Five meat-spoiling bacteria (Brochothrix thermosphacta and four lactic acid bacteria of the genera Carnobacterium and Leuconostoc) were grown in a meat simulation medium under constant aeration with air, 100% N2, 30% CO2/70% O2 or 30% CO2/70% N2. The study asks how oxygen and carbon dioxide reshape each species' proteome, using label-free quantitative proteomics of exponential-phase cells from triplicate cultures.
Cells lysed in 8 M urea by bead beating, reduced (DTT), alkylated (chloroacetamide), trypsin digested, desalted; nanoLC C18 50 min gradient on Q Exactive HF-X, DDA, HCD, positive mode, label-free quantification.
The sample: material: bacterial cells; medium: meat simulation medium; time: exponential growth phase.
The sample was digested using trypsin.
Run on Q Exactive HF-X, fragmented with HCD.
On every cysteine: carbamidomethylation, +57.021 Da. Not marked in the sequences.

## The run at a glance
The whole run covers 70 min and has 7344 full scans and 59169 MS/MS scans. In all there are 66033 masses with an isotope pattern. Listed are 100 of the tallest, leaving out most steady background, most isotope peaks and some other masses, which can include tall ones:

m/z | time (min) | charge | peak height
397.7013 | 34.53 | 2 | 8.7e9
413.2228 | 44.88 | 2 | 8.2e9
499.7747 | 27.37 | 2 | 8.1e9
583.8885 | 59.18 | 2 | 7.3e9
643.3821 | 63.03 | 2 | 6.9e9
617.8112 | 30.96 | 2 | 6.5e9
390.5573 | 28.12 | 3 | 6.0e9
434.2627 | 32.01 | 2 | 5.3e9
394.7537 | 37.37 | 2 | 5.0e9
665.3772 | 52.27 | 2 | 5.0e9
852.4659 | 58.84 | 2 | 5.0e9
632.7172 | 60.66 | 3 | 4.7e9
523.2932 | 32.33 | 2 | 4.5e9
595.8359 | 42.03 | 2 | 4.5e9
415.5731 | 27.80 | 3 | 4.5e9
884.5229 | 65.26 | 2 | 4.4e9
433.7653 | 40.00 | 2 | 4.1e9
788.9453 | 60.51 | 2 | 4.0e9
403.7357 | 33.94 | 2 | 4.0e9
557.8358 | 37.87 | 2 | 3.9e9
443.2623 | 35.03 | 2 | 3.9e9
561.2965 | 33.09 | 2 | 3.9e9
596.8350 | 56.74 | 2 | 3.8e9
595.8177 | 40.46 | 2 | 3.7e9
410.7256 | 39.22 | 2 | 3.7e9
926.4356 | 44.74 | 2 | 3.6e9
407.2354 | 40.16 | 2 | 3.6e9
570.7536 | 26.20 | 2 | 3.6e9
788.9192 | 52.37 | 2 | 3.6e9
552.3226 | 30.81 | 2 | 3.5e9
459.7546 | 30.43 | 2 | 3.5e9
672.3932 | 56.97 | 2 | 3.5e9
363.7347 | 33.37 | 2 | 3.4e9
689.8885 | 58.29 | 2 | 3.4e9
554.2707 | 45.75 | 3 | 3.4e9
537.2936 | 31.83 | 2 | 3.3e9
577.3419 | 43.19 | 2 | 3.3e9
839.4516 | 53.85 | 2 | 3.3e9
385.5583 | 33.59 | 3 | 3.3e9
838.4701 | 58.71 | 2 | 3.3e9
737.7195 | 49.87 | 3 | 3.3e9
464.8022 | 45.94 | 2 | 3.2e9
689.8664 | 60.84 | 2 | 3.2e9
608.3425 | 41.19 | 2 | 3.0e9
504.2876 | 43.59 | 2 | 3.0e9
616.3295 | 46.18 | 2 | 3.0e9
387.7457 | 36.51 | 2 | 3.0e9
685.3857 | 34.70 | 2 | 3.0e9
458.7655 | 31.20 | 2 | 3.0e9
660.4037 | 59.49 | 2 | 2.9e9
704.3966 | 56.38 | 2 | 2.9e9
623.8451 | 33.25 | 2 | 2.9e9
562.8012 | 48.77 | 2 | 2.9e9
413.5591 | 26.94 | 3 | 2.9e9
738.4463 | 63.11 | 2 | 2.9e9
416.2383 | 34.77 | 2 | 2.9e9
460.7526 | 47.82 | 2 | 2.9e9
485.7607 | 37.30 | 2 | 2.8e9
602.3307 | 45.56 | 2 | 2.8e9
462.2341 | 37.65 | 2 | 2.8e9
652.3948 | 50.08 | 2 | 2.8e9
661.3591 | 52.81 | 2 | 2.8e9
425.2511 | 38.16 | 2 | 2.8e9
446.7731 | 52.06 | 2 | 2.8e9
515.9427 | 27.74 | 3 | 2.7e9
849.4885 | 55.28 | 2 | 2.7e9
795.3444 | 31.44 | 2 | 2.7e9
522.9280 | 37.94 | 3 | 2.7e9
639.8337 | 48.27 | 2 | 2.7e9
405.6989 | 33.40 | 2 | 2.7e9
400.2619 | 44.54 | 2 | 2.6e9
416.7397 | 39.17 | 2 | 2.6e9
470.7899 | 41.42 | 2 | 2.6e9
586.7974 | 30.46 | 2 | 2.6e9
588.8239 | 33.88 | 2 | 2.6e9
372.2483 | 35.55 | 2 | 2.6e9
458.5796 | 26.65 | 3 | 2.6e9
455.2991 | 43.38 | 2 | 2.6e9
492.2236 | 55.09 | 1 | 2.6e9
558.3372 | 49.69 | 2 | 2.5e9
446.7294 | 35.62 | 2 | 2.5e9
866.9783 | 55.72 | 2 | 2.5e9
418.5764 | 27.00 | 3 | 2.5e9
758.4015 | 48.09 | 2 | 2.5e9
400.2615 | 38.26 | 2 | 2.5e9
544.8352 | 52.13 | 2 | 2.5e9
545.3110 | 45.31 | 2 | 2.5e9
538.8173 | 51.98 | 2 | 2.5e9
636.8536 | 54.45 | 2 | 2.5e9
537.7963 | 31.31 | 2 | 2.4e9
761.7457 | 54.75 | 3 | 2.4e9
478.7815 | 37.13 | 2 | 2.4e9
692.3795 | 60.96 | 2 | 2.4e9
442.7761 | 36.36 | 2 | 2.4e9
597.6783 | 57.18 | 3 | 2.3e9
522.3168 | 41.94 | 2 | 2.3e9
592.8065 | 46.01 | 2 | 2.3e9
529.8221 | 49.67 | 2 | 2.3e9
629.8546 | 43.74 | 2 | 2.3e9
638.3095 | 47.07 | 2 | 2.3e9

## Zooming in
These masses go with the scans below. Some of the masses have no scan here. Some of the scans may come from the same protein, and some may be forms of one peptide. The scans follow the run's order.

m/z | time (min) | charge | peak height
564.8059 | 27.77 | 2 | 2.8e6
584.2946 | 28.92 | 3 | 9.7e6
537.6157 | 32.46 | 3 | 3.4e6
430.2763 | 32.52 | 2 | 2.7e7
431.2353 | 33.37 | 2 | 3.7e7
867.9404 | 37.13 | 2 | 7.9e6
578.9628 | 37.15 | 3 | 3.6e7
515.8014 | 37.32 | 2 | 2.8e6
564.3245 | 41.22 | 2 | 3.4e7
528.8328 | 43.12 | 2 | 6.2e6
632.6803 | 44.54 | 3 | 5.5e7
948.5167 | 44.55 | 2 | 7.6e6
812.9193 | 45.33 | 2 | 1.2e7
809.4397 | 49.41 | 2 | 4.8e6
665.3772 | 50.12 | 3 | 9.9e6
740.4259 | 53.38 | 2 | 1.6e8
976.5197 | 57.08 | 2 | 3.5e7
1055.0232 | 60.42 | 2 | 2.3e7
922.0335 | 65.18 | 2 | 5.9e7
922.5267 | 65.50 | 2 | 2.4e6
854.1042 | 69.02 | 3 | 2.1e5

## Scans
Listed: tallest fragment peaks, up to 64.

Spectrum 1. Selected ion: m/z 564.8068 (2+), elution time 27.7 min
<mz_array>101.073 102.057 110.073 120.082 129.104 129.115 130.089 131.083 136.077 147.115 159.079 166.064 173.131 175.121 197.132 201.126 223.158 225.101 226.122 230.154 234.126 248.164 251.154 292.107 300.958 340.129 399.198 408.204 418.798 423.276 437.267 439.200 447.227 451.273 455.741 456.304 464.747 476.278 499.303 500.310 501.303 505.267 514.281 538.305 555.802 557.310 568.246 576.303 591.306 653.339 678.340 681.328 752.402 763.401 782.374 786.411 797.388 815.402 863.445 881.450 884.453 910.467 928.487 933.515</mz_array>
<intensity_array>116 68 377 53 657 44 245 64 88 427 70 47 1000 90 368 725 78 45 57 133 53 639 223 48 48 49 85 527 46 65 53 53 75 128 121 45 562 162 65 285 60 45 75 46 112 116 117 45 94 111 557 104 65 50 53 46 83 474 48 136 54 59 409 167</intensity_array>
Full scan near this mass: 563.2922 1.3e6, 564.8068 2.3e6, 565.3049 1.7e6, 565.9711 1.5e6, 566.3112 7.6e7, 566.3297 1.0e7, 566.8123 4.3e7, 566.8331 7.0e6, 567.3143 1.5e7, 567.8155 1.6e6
Annotation:
| m/z | ion |
|---|---|
| 147.115 | y1 |
| 248.164 | y2 |
| 476.278 | y4 |
| 591.306 | y5 |
| 678.340 | y6 |
| 815.402 | y7 |
| 408.204 | y7^2 |
| 928.487 | y8 |
| 464.747 | y8^2 |
| 514.281 | y9^2 |
| 201.126 | b2 |
| 451.273 | b4 |
| 538.305 | b5 |
| 653.339 | b6 |
| 752.402 | b7 |
| 881.450 | b8 |
| 129.104 | y1-18 |
| 130.089 | y1-17 |
| 230.154 | y2-18 |
| 797.388 | y7-18 |
| 399.198 | y7-18^2 |
| 455.741 | y8-18^2 |
| 863.445 | b8-18 |
| 173.131 | a2 |
| 423.276 | a4 |
| 555.802 | prec-18^2 |
| 223.158 | internal-LH-28 |
| 225.101 | internal-HS |
| 251.154 | internal-LH |
| 340.129 | internal-HSD |
| 439.200 | internal-HSDV |
| 102.057 | immonium E |
| 110.073 | immonium H |
Sequences that fit:
1. TVLHSDVETK	99%

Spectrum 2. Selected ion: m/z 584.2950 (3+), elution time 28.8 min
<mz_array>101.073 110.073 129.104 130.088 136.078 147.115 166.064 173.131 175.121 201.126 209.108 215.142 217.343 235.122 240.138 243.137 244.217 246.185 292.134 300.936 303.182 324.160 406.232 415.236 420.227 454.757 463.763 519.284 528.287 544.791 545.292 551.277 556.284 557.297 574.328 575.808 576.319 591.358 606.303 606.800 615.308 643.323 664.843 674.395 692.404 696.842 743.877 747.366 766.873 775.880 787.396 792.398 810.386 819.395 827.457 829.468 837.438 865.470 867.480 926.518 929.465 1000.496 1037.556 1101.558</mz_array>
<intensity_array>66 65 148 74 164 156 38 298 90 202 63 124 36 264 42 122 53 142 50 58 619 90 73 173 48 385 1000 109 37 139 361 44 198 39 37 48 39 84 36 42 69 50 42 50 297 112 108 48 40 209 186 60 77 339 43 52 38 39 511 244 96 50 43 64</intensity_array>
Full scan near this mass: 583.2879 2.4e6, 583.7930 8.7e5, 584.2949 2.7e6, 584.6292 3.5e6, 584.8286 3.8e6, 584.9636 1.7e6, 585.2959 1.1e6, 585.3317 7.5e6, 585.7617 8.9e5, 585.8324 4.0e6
Annotation:
| m/z | ion |
|---|---|
| 147.115 | y1 |
| 246.185 | y2 |
| 574.328 | y5 |
| 792.398 | y7 |
| 929.465 | y8 |
| 1000.496 | y9 |
| 1101.558 | y10 |
| 551.277 | y10^2 |
| 615.308 | y11^2 |
| 696.842 | y12^2 |
| 747.366 | y13^2 |
| 775.880 | y14^2 |
| 819.395 | y15^2 |
| 201.126 | b2 |
| 129.104 | y1-18 |
| 130.088 | y1-17 |
| 557.297 | y5-17 |
| 865.470 | y8-64 |
| 1037.556 | y10-64 |
| 606.303 | y11-18^2 |
| 606.800 | y11-17^2 |
| 664.843 | y12-64^2 |
| 743.877 | y14-64^2 |
| 766.873 | y14-18^2 |
| 787.396 | y15-64^2 |
| 810.386 | y15-18^2 |
| 240.138 | b3-18 |
| 173.131 | a2 |
| 101.073 | immonium Q |
| 110.073 | immonium H |
| 136.078 | immonium Y |
Sequences that fit:
1. ISGTYQTAHAM[+15.9949]AQEVK	99%

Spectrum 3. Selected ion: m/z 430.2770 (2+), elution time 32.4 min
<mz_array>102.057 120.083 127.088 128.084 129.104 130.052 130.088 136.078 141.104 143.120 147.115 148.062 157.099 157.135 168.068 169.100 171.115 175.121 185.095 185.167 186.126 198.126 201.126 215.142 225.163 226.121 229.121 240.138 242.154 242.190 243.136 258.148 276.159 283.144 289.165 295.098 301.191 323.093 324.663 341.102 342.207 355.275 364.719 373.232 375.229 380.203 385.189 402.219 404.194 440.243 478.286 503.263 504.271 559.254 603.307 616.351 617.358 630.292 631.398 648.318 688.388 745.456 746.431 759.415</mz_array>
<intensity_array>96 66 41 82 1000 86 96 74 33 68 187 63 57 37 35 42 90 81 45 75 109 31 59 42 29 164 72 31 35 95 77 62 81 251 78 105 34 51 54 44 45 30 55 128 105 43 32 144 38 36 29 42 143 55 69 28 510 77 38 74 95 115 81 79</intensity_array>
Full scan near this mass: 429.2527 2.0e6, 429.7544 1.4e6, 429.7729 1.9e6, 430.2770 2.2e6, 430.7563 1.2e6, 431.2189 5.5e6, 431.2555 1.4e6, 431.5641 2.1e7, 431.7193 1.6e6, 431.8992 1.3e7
Annotation:
| m/z | ion |
|---|---|
| 147.115 | y1 |
| 276.159 | y2 |
| 375.229 | y3 |
| 504.271 | y4 |
| 617.358 | y5 |
| 745.456 | y6 |
| 373.232 | y6^2 |
| 242.190 | b2 |
| 355.275 | b3 |
| 129.104 | y1-18 |
| 130.088 | y1-17 |
| 258.148 | y2-18 |
| 364.719 | y6-17^2 |
| 225.163 | b2-17 |
| 342.207 | internal-IEV |
| 102.057 | immonium E |
Sequences that fit:
1. LKIEVEK at M+1	99%

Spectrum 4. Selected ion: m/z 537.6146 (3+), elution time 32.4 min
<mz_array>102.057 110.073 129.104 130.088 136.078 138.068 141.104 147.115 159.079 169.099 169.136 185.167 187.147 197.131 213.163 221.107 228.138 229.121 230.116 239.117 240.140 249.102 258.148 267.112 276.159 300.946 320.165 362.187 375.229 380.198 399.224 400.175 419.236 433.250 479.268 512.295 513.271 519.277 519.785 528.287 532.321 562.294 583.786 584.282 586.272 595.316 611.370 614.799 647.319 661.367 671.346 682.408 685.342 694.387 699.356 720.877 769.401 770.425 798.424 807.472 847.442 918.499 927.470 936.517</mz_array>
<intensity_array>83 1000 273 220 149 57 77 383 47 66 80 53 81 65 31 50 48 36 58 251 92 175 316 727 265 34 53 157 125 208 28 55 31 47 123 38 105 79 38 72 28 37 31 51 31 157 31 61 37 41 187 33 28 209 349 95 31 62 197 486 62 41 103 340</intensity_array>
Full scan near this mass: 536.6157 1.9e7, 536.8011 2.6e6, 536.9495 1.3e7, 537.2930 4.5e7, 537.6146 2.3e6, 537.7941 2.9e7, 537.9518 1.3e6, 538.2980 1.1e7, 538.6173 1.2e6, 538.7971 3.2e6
Annotation:
| m/z | ion |
|---|---|
| 147.115 | y1 |
| 276.159 | y2 |
| 230.116 | b2 |
| 129.104 | y1-18 |
| 130.088 | y1-17 |
| 258.148 | y2-18 |
| 102.057 | immonium E |
| 136.078 | immonium Y |
Sequences that fit:
1. QTTLRN[+0.9840]EQSYLEK	65%
2. QTTLRNEQ[+0.9840]SYLEK	5%

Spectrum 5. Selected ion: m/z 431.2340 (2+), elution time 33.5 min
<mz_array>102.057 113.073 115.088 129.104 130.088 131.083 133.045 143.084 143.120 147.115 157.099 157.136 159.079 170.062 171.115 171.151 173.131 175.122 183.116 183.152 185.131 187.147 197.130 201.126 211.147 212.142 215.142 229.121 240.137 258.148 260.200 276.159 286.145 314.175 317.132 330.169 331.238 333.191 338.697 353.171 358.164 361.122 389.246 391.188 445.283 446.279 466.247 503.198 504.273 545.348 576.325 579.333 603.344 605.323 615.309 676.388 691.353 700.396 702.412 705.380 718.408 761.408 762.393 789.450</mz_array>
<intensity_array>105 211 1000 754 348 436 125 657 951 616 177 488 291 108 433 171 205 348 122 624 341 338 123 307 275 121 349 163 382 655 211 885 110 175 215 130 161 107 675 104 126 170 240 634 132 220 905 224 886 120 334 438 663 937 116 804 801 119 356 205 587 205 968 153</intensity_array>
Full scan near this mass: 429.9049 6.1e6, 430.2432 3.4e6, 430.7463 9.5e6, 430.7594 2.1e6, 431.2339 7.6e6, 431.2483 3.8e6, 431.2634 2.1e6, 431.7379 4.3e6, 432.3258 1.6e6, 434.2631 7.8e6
Annotation:
| m/z | ion |
|---|---|
| 147.115 | y1 |
| 260.200 | y2 |
| 331.238 | y3 |
| 445.283 | y4 |
| 576.325 | y5 |
| 691.353 | y6 |
| 762.393 | y7 |
| 171.115 | b2 |
| 286.145 | b3 |
| 129.104 | y1-18 |
| 130.088 | y1-17 |
| 143.120 | a2 |
| 258.148 | a3 |
| 317.132 | internal-MNA |
| 361.122 | internal-DMN |
Sequences that fit:
1. VADMNALK	99%

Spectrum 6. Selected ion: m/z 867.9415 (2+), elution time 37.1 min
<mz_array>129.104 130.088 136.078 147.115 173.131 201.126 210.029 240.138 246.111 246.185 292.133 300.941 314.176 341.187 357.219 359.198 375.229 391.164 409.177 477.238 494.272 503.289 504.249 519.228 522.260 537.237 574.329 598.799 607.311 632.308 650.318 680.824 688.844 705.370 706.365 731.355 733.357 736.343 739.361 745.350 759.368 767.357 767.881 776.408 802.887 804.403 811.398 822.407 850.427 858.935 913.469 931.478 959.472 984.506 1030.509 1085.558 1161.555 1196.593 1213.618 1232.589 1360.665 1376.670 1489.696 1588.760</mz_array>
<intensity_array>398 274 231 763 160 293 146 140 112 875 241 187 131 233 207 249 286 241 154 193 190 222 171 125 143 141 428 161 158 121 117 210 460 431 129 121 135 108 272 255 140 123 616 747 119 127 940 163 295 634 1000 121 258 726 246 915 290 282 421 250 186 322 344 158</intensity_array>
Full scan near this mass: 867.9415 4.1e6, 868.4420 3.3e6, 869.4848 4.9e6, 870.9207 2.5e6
Relative to scan 2, the neutral mass is about 15.99 Da lighter. The peaks in common include that scan's b2, y1, y2 and y5. Shifted by that mass, divided by the ion's charge: scan 2's y7 to 776.408, y8 to 913.469, y9 to 984.506, y10 to 1085.558, y11^2 to 607.311.
Annotation:
| m/z | ion |
|---|---|
| 147.115 | y1 |
| 246.185 | y2 |
| 375.229 | y3 |
| 503.289 | y4 |
| 574.329 | y5 |
| 705.370 | y6 |
| 776.408 | y7 |
| 913.469 | y8 |
| 984.506 | y9 |
| 1085.558 | y10 |
| 1213.618 | y11 |
| 607.311 | y11^2 |
| 1376.670 | y12 |
| 688.844 | y12^2 |
| 767.881 | y14^2 |
| 811.398 | y15^2 |
| 201.126 | b2 |
| 359.198 | b4 |
| 522.260 | b5 |
| 650.318 | b6 |
| 822.407 | b8 |
| 959.472 | b9 |
| 1030.509 | b10 |
| 1161.555 | b11 |
| 1232.589 | b12 |
| 680.824 | b13^2 |
| 1489.696 | b14 |
| 745.350 | b14^2 |
| 1588.760 | b15 |
| 129.104 | y1-18 |
| 130.088 | y1-17 |
| 357.219 | y3-18 |
| 1196.593 | y11-17 |
| 598.799 | y11-17^2 |
| 802.887 | y15-17^2 |
| 240.138 | b3-18 |
| 341.187 | b4-18 |
| 504.249 | b5-18 |
| 632.308 | b6-18 |
| 733.357 | b7-18 |
| 804.403 | b8-18 |
| 736.343 | b14-18^2 |
| 173.131 | a2 |
| 494.272 | a5 |
| 931.478 | a9 |
| 858.935 | prec-18^2 |
| 246.111 | internal-SGT |
| 292.133 | internal-YQ |
| 409.177 | internal-SGTY |
| 136.078 | immonium Y |
Sequences that fit:
1. ISGTYQTAHAMAQEVK	99%

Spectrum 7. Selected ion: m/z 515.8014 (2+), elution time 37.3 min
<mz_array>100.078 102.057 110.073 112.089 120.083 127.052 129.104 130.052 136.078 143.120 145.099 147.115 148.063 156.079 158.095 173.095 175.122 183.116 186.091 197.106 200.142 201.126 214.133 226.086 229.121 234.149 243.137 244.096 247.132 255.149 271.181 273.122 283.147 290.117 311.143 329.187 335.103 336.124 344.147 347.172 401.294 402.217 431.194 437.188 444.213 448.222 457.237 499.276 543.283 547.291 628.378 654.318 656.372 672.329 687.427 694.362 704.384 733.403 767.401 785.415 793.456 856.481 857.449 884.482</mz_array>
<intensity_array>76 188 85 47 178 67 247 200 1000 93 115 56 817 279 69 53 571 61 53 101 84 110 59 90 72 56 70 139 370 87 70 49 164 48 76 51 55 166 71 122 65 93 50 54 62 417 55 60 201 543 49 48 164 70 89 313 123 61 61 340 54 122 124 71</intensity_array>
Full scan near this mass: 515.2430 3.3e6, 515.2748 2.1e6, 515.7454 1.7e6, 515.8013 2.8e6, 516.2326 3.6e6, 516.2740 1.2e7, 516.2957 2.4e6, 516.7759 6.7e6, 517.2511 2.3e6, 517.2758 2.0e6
Annotation:
| m/z | ion |
|---|---|
| 175.122 | y1 |
| 704.384 | y6 |
| 214.133 | b2 |
| 856.481 | b8 |
| 158.095 | y1-17 |
| 273.122 | y2-17 |
| 197.106 | b2-17 |
| 120.083 | immonium F |
Sequences that fit:
1. GRIPVFADR	90%

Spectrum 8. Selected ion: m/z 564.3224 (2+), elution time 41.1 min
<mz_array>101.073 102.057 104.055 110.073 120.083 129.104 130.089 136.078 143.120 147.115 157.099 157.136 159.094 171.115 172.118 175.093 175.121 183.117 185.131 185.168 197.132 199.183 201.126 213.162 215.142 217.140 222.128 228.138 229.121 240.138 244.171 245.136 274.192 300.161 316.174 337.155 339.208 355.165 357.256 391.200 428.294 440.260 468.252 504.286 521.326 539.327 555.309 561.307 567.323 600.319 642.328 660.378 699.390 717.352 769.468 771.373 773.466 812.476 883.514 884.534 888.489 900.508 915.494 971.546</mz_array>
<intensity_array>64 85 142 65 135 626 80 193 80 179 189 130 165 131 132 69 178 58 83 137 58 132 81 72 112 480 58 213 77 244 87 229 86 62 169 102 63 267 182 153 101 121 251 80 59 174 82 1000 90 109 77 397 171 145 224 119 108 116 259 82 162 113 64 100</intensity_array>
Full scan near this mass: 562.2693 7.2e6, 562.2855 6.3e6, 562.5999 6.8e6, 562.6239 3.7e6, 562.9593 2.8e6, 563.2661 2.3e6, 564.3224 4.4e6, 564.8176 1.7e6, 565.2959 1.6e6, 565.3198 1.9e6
Annotation:
| m/z | ion |
|---|---|
| 147.115 | y1 |
| 357.256 | y3 |
| 428.294 | y4 |
| 769.468 | y8 |
| 900.508 | y9 |
| 971.546 | y10 |
| 157.099 | b2 |
| 228.138 | b3 |
| 130.089 | y1-17 |
| 129.104 | a2 |
| 339.208 | internal-AVAP |
| 104.055 | immonium M |
Sequences that fit:
1. GVAMGNAVAPLK	99%

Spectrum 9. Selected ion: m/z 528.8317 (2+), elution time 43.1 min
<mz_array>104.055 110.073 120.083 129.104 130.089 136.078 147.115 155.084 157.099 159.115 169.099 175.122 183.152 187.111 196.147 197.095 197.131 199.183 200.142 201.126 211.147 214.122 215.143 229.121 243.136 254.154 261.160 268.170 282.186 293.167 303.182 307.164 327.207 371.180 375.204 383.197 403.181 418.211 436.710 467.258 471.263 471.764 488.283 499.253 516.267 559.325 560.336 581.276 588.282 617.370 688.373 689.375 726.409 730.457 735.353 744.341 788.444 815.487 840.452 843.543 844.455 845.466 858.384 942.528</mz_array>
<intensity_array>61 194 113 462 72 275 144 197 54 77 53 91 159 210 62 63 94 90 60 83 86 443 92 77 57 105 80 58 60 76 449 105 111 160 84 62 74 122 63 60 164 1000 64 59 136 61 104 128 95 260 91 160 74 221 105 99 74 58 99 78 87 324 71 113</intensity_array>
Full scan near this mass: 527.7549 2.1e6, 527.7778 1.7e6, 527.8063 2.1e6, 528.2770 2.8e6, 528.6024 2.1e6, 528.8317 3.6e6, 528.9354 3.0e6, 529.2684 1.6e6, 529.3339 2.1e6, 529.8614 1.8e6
Annotation:
| m/z | ion |
|---|---|
| 147.115 | y1 |
| 617.370 | y7 |
| 730.457 | y8 |
| 843.543 | y9 |
| 214.122 | b2 |
| 327.207 | b3 |
| 129.104 | y1-18 |
| 130.089 | y1-17 |
| 197.095 | b2-17 |
Sequences that fit:
1. VNIIGGSVAVK	99%
Probably co-isolated: MDRLPLNYYDQR (3+, m/z 528.60): y1 175.122, y2 303.182, b3 403.181, y3 418.211, b4 516.267, y4 581.276, b6 726.409, y5 744.341, b7 840.452, y6 858.384

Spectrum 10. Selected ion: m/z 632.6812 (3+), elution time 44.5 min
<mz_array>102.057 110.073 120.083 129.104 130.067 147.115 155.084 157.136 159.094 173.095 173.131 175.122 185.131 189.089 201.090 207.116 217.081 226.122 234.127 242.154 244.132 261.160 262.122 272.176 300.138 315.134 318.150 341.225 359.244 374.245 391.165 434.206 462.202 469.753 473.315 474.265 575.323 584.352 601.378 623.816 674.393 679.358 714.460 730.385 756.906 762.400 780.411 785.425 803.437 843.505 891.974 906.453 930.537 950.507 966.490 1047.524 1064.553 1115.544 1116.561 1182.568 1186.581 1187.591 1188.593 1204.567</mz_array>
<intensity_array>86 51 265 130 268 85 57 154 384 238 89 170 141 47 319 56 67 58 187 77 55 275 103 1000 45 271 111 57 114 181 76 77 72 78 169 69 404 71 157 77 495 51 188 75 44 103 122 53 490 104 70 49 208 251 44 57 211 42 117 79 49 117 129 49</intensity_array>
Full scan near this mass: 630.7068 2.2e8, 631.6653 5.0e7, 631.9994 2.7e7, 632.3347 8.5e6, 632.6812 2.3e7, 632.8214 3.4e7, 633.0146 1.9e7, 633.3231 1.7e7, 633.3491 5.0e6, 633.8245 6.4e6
Annotation:
| m/z | ion |
|---|---|
| 147.115 | y1 |
| 261.160 | y2 |
| 374.245 | y3 |
| 473.315 | y4 |
| 601.378 | y5 |
| 714.460 | y6 |
| 843.505 | y7 |
| 930.537 | y8 |
| 756.906 | y13^2 |
| 891.974 | y16^2 |
| 185.131 | b2 |
| 679.358 | b7 |
| 780.411 | b8 |
| 966.490 | b9 |
| 1182.568 | b11 |
| 129.104 | y1-18 |
| 244.132 | y2-17 |
| 584.352 | y5-17 |
| 762.400 | b8-18 |
| 157.136 | a2 |
| 341.225 | internal-LQV |
| 102.057 | immonium E |
| 110.073 | immonium H |
| 159.094 | immonium W |
Sequences that fit:
1. IAAQHGTTWSELQVINK	99%
Probably co-isolated: AENFEVTDAIR (2+, m/z 632.82): y1 175.122, b2 201.090, b3 315.134, y3 359.244, b4 462.202, y5 575.323, y6 674.393, y7 803.437, y8 950.507, y9 1064.553

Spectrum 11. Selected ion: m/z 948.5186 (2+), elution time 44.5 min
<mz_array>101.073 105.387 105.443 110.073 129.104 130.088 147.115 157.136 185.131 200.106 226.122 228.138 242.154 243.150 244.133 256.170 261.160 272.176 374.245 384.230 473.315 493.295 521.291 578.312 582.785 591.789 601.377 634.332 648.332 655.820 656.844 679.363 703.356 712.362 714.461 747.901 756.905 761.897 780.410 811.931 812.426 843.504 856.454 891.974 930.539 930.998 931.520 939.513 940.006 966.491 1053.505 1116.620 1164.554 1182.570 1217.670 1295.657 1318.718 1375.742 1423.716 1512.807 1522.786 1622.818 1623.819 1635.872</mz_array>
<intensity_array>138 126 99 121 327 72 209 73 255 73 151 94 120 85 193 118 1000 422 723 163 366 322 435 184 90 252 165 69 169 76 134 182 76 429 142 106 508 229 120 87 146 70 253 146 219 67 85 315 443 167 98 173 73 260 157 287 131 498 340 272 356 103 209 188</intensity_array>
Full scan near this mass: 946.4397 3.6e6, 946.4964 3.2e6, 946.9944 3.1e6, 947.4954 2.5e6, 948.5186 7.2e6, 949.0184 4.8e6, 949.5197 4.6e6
The same neutral mass as scan 10, at another charge and at about the same time. Recurring here: that scan's y3, y4, y5, y6, y7, y8, y13^2 and y16^2.
Annotation:
| m/z | ion |
|---|---|
| 147.115 | y1 |
| 261.160 | y2 |
| 374.245 | y3 |
| 473.315 | y4 |
| 601.377 | y5 |
| 714.461 | y6 |
| 843.504 | y7 |
| 930.539 | y8 |
| 1116.620 | y9 |
| 1217.670 | y10 |
| 1318.718 | y11 |
| 1375.742 | y12 |
| 1512.807 | y13 |
| 756.905 | y13^2 |
| 856.454 | y15^2 |
| 891.974 | y16^2 |
| 185.131 | b2 |
| 256.170 | b3 |
| 384.230 | b4 |
| 521.291 | b5 |
| 578.312 | b6 |
| 679.363 | b7 |
| 780.410 | b8 |
| 966.491 | b9 |
| 1182.570 | b11 |
| 591.789 | b11^2 |
| 1295.657 | b12 |
| 648.332 | b12^2 |
| 1423.716 | b13 |
| 712.362 | b13^2 |
| 1522.786 | b14 |
| 761.897 | b14^2 |
| 1635.872 | b15 |
| 129.104 | y1-18 |
| 130.088 | y1-17 |
| 243.150 | y2-18 |
| 244.133 | y2-17 |
| 747.901 | y13-18^2 |
| 811.931 | y14-18^2 |
| 812.426 | y14-17^2 |
| 1164.554 | b11-18 |
| 582.785 | b11-18^2 |
| 703.356 | b13-18^2 |
| 157.136 | a2 |
| 493.295 | a5 |
| 939.513 | prec-18^2 |
| 940.006 | prec-17^2 |
| 200.106 | internal-AQ |
| 228.138 | internal-QV |
| 242.154 | internal-LQ |
| 101.073 | immonium Q |
| 110.073 | immonium H |
Sequences that fit:
1. IAAQHGTTWSELQVINK	99%

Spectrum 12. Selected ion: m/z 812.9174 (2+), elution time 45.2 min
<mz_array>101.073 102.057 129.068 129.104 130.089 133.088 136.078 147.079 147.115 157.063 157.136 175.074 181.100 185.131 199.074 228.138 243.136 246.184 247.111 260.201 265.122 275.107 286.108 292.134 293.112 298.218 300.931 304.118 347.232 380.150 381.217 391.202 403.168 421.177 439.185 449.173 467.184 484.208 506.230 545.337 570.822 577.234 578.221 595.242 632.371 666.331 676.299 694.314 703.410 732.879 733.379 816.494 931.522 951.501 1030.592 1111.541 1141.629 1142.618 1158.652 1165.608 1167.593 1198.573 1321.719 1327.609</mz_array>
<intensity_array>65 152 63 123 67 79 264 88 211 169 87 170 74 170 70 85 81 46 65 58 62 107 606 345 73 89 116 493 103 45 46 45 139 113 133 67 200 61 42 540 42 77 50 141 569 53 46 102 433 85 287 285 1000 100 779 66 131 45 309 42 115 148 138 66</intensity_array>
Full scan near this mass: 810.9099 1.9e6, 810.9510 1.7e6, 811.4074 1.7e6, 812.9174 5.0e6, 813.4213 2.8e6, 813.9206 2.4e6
Annotation:
| m/z | ion |
|---|---|
| 147.115 | y1 |
| 260.201 | y2 |
| 347.232 | y3 |
| 545.337 | y5 |
| 632.371 | y6 |
| 703.410 | y7 |
| 816.494 | y8 |
| 931.522 | y9 |
| 1030.592 | y10 |
| 1158.652 | y11 |
| 1321.719 | y12 |
| 175.074 | b2 |
| 304.118 | b3 |
| 467.184 | b4 |
| 595.242 | b5 |
| 694.314 | b6 |
| 129.104 | y1-18 |
| 130.089 | y1-17 |
| 1141.629 | y11-17 |
| 570.822 | y11-18^2 |
| 157.063 | b2-18 |
| 286.108 | b3-18 |
| 449.173 | b4-18 |
| 577.234 | b5-18 |
| 578.221 | b5-17 |
| 676.299 | b6-18 |
| 147.079 | a2 |
| 439.185 | a4 |
| 157.136 | internal-LA-28 |
| 185.131 | internal-LA |
| 228.138 | internal-QV |
| 292.134 | internal-YQ |
| 380.150 | internal-SEY |
| 391.202 | internal-YQV |
| 403.168 | internal-EYQ-18 |
| 421.177 | internal-EYQ |
| 506.230 | internal-YQVD |
| 101.073 | immonium Q |
| 102.057 | immonium E |
| 136.078 | immonium Y |
Sequences that fit:
1. SSEYQVDLASPTSIK	99%

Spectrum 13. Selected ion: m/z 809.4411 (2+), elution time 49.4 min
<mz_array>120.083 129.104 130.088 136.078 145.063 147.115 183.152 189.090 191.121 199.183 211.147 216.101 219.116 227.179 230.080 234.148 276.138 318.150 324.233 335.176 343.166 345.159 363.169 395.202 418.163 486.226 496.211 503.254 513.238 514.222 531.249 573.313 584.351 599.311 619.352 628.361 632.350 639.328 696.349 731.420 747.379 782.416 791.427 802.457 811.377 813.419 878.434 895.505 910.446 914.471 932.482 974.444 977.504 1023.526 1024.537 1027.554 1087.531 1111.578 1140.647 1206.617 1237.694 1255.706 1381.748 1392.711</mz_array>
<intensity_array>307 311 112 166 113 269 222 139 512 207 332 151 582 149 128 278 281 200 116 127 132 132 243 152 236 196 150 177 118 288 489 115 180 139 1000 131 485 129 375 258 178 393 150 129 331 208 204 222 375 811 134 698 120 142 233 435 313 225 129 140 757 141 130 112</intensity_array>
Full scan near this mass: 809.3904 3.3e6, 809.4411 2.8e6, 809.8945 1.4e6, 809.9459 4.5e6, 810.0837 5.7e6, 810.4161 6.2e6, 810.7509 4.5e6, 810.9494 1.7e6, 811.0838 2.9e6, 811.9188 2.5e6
Annotation: no assignments
Sequences that fit: unassigned

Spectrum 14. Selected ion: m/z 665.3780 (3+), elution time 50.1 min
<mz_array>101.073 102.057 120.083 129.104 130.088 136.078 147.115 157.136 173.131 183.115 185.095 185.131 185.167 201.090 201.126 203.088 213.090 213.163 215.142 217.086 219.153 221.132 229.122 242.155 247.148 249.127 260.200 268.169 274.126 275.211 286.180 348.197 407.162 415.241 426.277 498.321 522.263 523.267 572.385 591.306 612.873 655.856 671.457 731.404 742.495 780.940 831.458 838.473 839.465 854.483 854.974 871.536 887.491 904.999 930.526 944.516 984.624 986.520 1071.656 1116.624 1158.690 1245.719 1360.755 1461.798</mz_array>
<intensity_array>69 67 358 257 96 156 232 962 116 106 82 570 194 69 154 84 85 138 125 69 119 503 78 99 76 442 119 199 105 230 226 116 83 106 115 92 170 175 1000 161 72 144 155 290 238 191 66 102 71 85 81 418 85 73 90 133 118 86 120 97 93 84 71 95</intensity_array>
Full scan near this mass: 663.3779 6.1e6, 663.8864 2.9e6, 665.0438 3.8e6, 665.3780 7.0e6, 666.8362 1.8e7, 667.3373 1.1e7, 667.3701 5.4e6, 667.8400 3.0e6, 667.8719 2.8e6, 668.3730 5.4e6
Annotation: no assignments
Sequences that fit: no confident match

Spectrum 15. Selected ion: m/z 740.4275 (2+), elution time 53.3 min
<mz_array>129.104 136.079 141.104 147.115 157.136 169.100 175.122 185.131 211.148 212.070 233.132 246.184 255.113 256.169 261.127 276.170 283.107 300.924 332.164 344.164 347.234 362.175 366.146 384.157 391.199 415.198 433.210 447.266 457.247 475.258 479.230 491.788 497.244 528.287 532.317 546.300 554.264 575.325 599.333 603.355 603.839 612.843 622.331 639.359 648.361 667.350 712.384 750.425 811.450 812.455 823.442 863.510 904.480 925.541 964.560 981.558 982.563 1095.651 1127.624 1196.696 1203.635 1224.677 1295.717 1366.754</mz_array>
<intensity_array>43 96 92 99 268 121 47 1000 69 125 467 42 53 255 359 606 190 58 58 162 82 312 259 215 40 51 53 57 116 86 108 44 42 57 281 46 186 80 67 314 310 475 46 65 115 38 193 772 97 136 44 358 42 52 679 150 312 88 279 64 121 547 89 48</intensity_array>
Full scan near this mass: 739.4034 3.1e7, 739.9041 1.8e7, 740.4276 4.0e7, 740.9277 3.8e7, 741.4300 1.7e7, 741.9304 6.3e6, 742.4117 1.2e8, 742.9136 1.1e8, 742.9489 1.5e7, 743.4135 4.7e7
Annotation:
| m/z | ion |
|---|---|
| 147.115 | y1 |
| 246.184 | y2 |
| 347.234 | y3 |
| 532.317 | y5 |
| 603.355 | y6 |
| 750.425 | y7 |
| 863.510 | y8 |
| 964.560 | y9 |
| 1127.624 | y10 |
| 1224.677 | y11 |
| 612.843 | y11^2 |
| 1295.717 | y12 |
| 648.361 | y12^2 |
| 1366.754 | y13 |
| 185.131 | b2 |
| 256.169 | b3 |
| 129.104 | y1-18 |
| 603.839 | y11-18^2 |
| 639.359 | y12-18^2 |
| 599.333 | b6-18 |
| 157.136 | a2 |
| 141.104 | internal-AP-28 |
| 169.100 | internal-AP |
| 233.132 | internal-PY-28 |
| 261.127 | internal-PY |
| 332.164 | internal-APY |
| 344.164 | internal-PYT-18 |
| 362.175 | internal-PYT |
| 475.258 | internal-PYTI |
| 622.331 | internal-PYTIF |
| 136.079 | immonium Y |
Sequences that fit:
1. IAAPYTIFAGQTVK	99%

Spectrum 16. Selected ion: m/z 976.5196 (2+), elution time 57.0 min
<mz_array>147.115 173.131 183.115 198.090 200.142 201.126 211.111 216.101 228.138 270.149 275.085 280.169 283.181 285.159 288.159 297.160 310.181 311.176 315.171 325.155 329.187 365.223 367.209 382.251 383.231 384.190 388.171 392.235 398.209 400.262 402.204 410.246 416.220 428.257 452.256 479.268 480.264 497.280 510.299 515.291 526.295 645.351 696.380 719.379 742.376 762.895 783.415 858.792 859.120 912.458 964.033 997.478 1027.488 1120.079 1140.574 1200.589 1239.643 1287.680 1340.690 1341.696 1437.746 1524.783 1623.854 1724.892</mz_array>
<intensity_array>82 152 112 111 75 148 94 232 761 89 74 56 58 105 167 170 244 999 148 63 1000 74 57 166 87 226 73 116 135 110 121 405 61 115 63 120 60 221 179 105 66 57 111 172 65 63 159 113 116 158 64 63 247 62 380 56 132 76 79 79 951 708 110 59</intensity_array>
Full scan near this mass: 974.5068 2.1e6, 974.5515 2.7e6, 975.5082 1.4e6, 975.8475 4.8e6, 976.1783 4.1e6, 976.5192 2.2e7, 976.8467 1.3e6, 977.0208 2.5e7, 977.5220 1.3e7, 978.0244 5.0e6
Annotation:
| m/z | ion |
|---|---|
| 147.115 | y1 |
| 310.181 | y2 |
| 510.299 | y4 |
| 696.380 | y5 |
| 783.415 | y6 |
| 912.458 | y7 |
| 1027.488 | y8 |
| 1140.574 | y9 |
| 1239.643 | y10 |
| 1340.690 | y11 |
| 1437.746 | y12 |
| 719.379 | y12^2 |
| 1524.783 | y13 |
| 762.895 | y13^2 |
| 1623.854 | y14 |
| 1724.892 | y15 |
| 228.138 | b2 |
| 329.187 | b3 |
| 428.257 | b4 |
| 515.291 | b5 |
| 211.111 | b2-17 |
| 311.176 | b3-18 |
| 410.246 | b4-18 |
| 497.280 | b5-18 |
| 200.142 | a2 |
| 400.262 | a4 |
| 173.131 | internal-TV-28 |
| 183.115 | internal-TV-18 |
| 198.090 | internal-NT-18 |
| 201.126 | internal-TV |
| 216.101 | internal-NT |
| 270.149 | internal-TVS-18 |
| 288.159 | internal-TVS |
| 297.160 | internal-NTV-18 |
| 315.171 | internal-NTV |
| 402.204 | internal-NTVS |
| 526.295 | internal-PTVLD |
| 1341.696 | y11 M+1 |
Sequences that fit:
1. INTVSPTVLDESWSIYK	99%

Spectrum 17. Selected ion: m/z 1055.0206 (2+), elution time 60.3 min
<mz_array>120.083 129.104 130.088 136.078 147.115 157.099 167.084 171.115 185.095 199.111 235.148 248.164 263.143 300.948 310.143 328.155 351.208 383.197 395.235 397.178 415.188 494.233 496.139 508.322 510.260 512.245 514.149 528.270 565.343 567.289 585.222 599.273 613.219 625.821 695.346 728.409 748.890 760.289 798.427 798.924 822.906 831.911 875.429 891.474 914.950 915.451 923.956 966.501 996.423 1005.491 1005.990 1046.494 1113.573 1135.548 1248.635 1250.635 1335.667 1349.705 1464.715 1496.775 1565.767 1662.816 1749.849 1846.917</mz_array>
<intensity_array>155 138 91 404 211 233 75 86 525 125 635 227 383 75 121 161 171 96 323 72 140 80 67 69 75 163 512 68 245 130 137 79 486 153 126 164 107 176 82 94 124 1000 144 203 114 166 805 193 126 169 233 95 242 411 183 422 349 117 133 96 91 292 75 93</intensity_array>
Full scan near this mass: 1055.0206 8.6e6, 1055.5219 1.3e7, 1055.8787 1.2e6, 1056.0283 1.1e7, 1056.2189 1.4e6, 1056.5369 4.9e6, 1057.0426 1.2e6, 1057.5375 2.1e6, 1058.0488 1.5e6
Annotation:
| m/z | ion |
|---|---|
| 147.115 | y1 |
| 248.164 | y2 |
| 395.235 | y3 |
| 508.322 | y4 |
| 565.343 | y5 |
| 728.409 | y6 |
| 891.474 | y7 |
| 1135.548 | y9 |
| 1248.635 | y10 |
| 1335.667 | y11 |
| 1464.715 | y12 |
| 1565.767 | y13 |
| 1662.816 | y14 |
| 831.911 | y14^2 |
| 1749.849 | y15 |
| 875.429 | y15^2 |
| 1846.917 | y16 |
| 923.956 | y16^2 |
| 1005.491 | y17^2 |
| 263.143 | b2 |
| 129.104 | y1-18 |
| 130.088 | y1-17 |
| 822.906 | y14-18^2 |
| 914.950 | y16-18^2 |
| 915.451 | y16-17^2 |
| 235.148 | a2 |
| 157.099 | internal-PS-28 |
| 167.084 | internal-PS-18 |
| 171.115 | internal-GL |
| 185.095 | internal-PS |
| 199.111 | internal-PT |
| 310.143 | internal-PTE-18 |
| 328.155 | internal-PTE |
| 383.197 | internal-PSPT |
| 415.188 | internal-SPTE |
| 512.245 | internal-PSPTE |
| 599.273 | internal-PSPTES |
| 120.083 | immonium F |
| 136.078 | immonium Y |
| 1005.990 | y17^2 M+1 |
Sequences that fit:
1. VYPSPTESIEDYYGLFTK	99%

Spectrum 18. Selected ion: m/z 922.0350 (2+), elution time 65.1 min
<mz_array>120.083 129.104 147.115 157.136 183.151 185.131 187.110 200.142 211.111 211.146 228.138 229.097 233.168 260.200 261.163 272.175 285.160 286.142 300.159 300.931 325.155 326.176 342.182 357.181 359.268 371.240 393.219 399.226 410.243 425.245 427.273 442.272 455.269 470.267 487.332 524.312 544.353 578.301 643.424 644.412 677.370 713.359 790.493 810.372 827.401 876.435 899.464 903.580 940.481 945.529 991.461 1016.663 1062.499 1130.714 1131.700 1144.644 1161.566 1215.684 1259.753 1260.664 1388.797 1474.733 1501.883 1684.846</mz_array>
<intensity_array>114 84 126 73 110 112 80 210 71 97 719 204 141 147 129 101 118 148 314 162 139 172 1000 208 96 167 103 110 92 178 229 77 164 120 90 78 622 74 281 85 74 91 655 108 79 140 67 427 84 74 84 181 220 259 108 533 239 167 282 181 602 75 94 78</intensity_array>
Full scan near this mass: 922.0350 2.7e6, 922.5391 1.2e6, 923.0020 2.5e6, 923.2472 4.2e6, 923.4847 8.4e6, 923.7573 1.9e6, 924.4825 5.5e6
Annotation:
| m/z | ion |
|---|---|
| 147.115 | y1 |
| 260.200 | y2 |
| 359.268 | y3 |
| 487.332 | y4 |
| 544.353 | y5 |
| 643.424 | y6 |
| 790.493 | y7 |
| 903.580 | y8 |
| 1016.663 | y9 |
| 1130.714 | y10 |
| 1259.753 | y11 |
| 1388.797 | y12 |
| 1501.883 | y13 |
| 228.138 | b2 |
| 342.182 | b3 |
| 455.269 | b4 |
| 713.359 | b6 |
| 827.401 | b7 |
| 940.481 | b8 |
| 129.104 | y1-18 |
| 211.111 | b2-17 |
| 325.155 | b3-17 |
| 810.372 | b7-17 |
| 200.142 | a2 |
| 427.273 | a4 |
| 229.097 | internal-NN |
| 233.168 | internal-IF-28 |
| 261.163 | internal-IF |
| 285.160 | internal-VGQ |
| 357.181 | internal-NIE |
| 470.267 | internal-ENLI |
| 120.083 | immonium F |
Sequences that fit:
1. INNIEENLIFVGQVLK	99%

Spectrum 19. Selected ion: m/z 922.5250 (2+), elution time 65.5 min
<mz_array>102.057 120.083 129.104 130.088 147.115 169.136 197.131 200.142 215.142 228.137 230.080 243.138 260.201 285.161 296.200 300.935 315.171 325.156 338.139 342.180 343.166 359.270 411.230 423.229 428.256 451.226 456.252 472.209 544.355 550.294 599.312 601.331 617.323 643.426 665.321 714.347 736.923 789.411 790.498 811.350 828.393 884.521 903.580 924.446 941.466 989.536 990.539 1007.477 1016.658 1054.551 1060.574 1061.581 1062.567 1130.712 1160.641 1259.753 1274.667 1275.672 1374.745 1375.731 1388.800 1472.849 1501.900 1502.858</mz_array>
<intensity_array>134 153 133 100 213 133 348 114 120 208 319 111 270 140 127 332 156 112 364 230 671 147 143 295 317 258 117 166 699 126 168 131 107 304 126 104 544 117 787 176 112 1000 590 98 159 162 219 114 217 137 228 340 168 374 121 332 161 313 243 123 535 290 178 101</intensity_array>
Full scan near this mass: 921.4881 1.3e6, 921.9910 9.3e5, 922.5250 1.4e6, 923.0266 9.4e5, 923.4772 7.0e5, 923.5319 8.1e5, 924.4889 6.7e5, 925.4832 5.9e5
Against scan 18, this peptide measures about 0.98 Da heavier. Recurring here: that scan's y6, y7, y8, y9, y10, y11, y12 and y13. Moved by the same mass: scan 18's b3 to 343.166, b4 to 456.252, b6 to 714.347, b7 to 828.393, b8 to 941.466.
Annotation:
| m/z | ion |
|---|---|
| 147.115 | y1 |
| 260.201 | y2 |
| 359.270 | y3 |
| 544.355 | y5 |
| 643.426 | y6 |
| 790.498 | y7 |
| 903.580 | y8 |
| 1016.658 | y9 |
| 1130.712 | y10 |
| 1259.753 | y11 |
| 1388.800 | y12 |
| 1501.900 | y13 |
| 228.137 | b2 |
| 343.166 | b3 |
| 456.252 | b4 |
| 714.347 | b6 |
| 828.393 | b7 |
| 941.466 | b8 |
| 1054.551 | b9 |
| 129.104 | y1-18 |
| 130.088 | y1-17 |
| 325.156 | b3-18 |
| 811.350 | b7-17 |
| 924.446 | b8-17 |
| 200.142 | a2 |
| 315.171 | a3 |
| 428.256 | a4 |
| 285.161 | internal-VGQ |
| 472.209 | internal-NN[+0.9840]IE |
| 102.057 | immonium E |
| 120.083 | immonium F |
Sequences that fit:
1. INN[+0.9840]IEENLIFVGQVLK	90%
2. IN[+0.9840]NIEENLIFVGQVLK	10%

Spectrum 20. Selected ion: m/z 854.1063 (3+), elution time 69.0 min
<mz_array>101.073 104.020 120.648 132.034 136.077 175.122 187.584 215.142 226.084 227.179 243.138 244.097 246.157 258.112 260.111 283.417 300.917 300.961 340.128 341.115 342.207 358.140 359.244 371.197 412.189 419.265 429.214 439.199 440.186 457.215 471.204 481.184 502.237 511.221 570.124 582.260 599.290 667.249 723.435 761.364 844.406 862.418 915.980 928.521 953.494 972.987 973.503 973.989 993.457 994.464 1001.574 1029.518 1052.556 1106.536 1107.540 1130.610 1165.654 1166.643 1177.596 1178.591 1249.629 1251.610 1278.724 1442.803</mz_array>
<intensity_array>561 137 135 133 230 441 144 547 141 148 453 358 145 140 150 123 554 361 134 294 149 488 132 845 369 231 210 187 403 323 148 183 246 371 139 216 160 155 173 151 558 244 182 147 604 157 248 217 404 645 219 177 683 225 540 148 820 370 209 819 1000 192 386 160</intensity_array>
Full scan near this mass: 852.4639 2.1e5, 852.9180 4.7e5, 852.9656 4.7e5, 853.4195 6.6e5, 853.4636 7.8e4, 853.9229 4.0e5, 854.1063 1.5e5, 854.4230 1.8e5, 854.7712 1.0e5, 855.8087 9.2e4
Annotation:
| m/z | ion |
|---|---|
| 175.122 | y1 |
| 246.157 | y2 |
| 359.244 | y3 |
| 723.435 | y6 |
| 953.494 | y8 |
| 1052.556 | y9 |
| 1165.654 | y10 |
| 1278.724 | y11 |
| 972.987 | y17^2 |
| 1029.518 | y18^2 |
| 243.138 | b2 |
| 371.197 | b3 |
| 502.237 | b4 |
| 342.207 | y3-17 |
| 215.142 | a2 |
| 101.073 | immonium Q |
| 136.077 | immonium Y |
Sequences that fit:
1. IEQMIDAMDAYIIVDDLNHLAR at M+1	99%

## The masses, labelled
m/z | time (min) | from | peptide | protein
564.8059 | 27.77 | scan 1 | TVLHSDVETK | DegV family protein (A0A1D2KJE1)
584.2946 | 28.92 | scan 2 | ISGTYQTAHAM[+15.9949]AQEVK | DegV family protein (A0A1D2KJE1)
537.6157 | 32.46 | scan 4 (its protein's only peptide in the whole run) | QTTLRN[+0.9840]EQSYLEK (uncertain) | smc, if the peptide is right (rests on one peptide)
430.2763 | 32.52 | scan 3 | LKIEVEK at M+1 | Peptidoglycan hydrolase (A0A2X0QIA0)
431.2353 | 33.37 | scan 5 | VADMNALK | Cof-type HAD-IIB family hydrolase (A0A1D2KMY5)
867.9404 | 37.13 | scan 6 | ISGTYQTAHAMAQEVK | DegV family protein (A0A1D2KJE1)
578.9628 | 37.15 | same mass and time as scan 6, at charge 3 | ISGTYQTAHAMAQEVK | DegV family protein (A0A1D2KJE1)
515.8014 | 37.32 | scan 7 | GRIPVFADR | Carbon-nitrogen family hydrolase (A0A1D2L762)
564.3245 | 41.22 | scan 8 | GVAMGNAVAPLK | Cof-type HAD-IIB family hydrolase (A0A1D2KMY5)
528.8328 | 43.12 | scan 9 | VNIIGGSVAVK | Carbon-nitrogen family hydrolase (A0A1D2L762)
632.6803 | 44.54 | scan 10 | IAAQHGTTWSELQVINK | Peptidoglycan hydrolase (A0A2X0QIA0)
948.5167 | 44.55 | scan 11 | IAAQHGTTWSELQVINK | Peptidoglycan hydrolase (A0A2X0QIA0)
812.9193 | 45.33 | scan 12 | SSEYQVDLASPTSIK | Short chain dehydrogenase (A0A1D2K6P8)
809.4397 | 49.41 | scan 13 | unknown | -
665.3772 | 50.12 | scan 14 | unknown | -
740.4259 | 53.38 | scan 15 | IAAPYTIFAGQTVK | Peptidoglycan hydrolase (A0A2X0QIA0)
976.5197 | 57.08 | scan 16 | INTVSPTVLDESWSIYK | Short chain dehydrogenase (A0A1D2K6P8)
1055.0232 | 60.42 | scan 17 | VYPSPTESIEDYYGLFTK | Peptidoglycan hydrolase (A0A2X0QIA0)
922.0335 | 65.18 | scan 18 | INNIEENLIFVGQVLK | Peptidoglycan hydrolase (A0A2X0QIA0)
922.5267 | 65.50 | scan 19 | INN[+0.9840]IEENLIFVGQVLK (site uncertain) | Peptidoglycan hydrolase (A0A2X0QIA0)
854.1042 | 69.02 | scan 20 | IEQMIDAMDAYIIVDDLNHLAR at M+1 | DegV family protein (A0A1D2KJE1)

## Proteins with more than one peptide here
- Scans 1, 2, 6 and 20: 3 peptides of DegV family protein (CNY62_07040, A0A1D2KJE1). These scans cover residues 92-107, 147-168 and 229-238 of its 280 residues.
- Scans 3, 10, 11, 15, 17, 18 and 19: 5 peptides of Peptidoglycan hydrolase (BTBSAS_20194, A0A2X0QIA0). These scans cover residues 59-74, 211-228, 333-339, 399-412 and 443-459 of its 475 residues.
- Scans 5 and 8: 2 peptides of Cof-type HAD-IIB family hydrolase (BTBSAS_40132, A0A1D2KMY5). These scans cover residues 85-92 and 221-232 of its 257 residues.
- Scans 7 and 9: 2 peptides of Carbon-nitrogen family hydrolase (CNY62_01700, A0A1D2L762). These scans cover residues 76-86 and 245-253 of its 262 residues.
- Scans 12 and 16: 2 peptides of Short chain dehydrogenase (CNY62_01520, A0A1D2K6P8). These scans cover residues 33-47 and 149-165 of its 200 residues.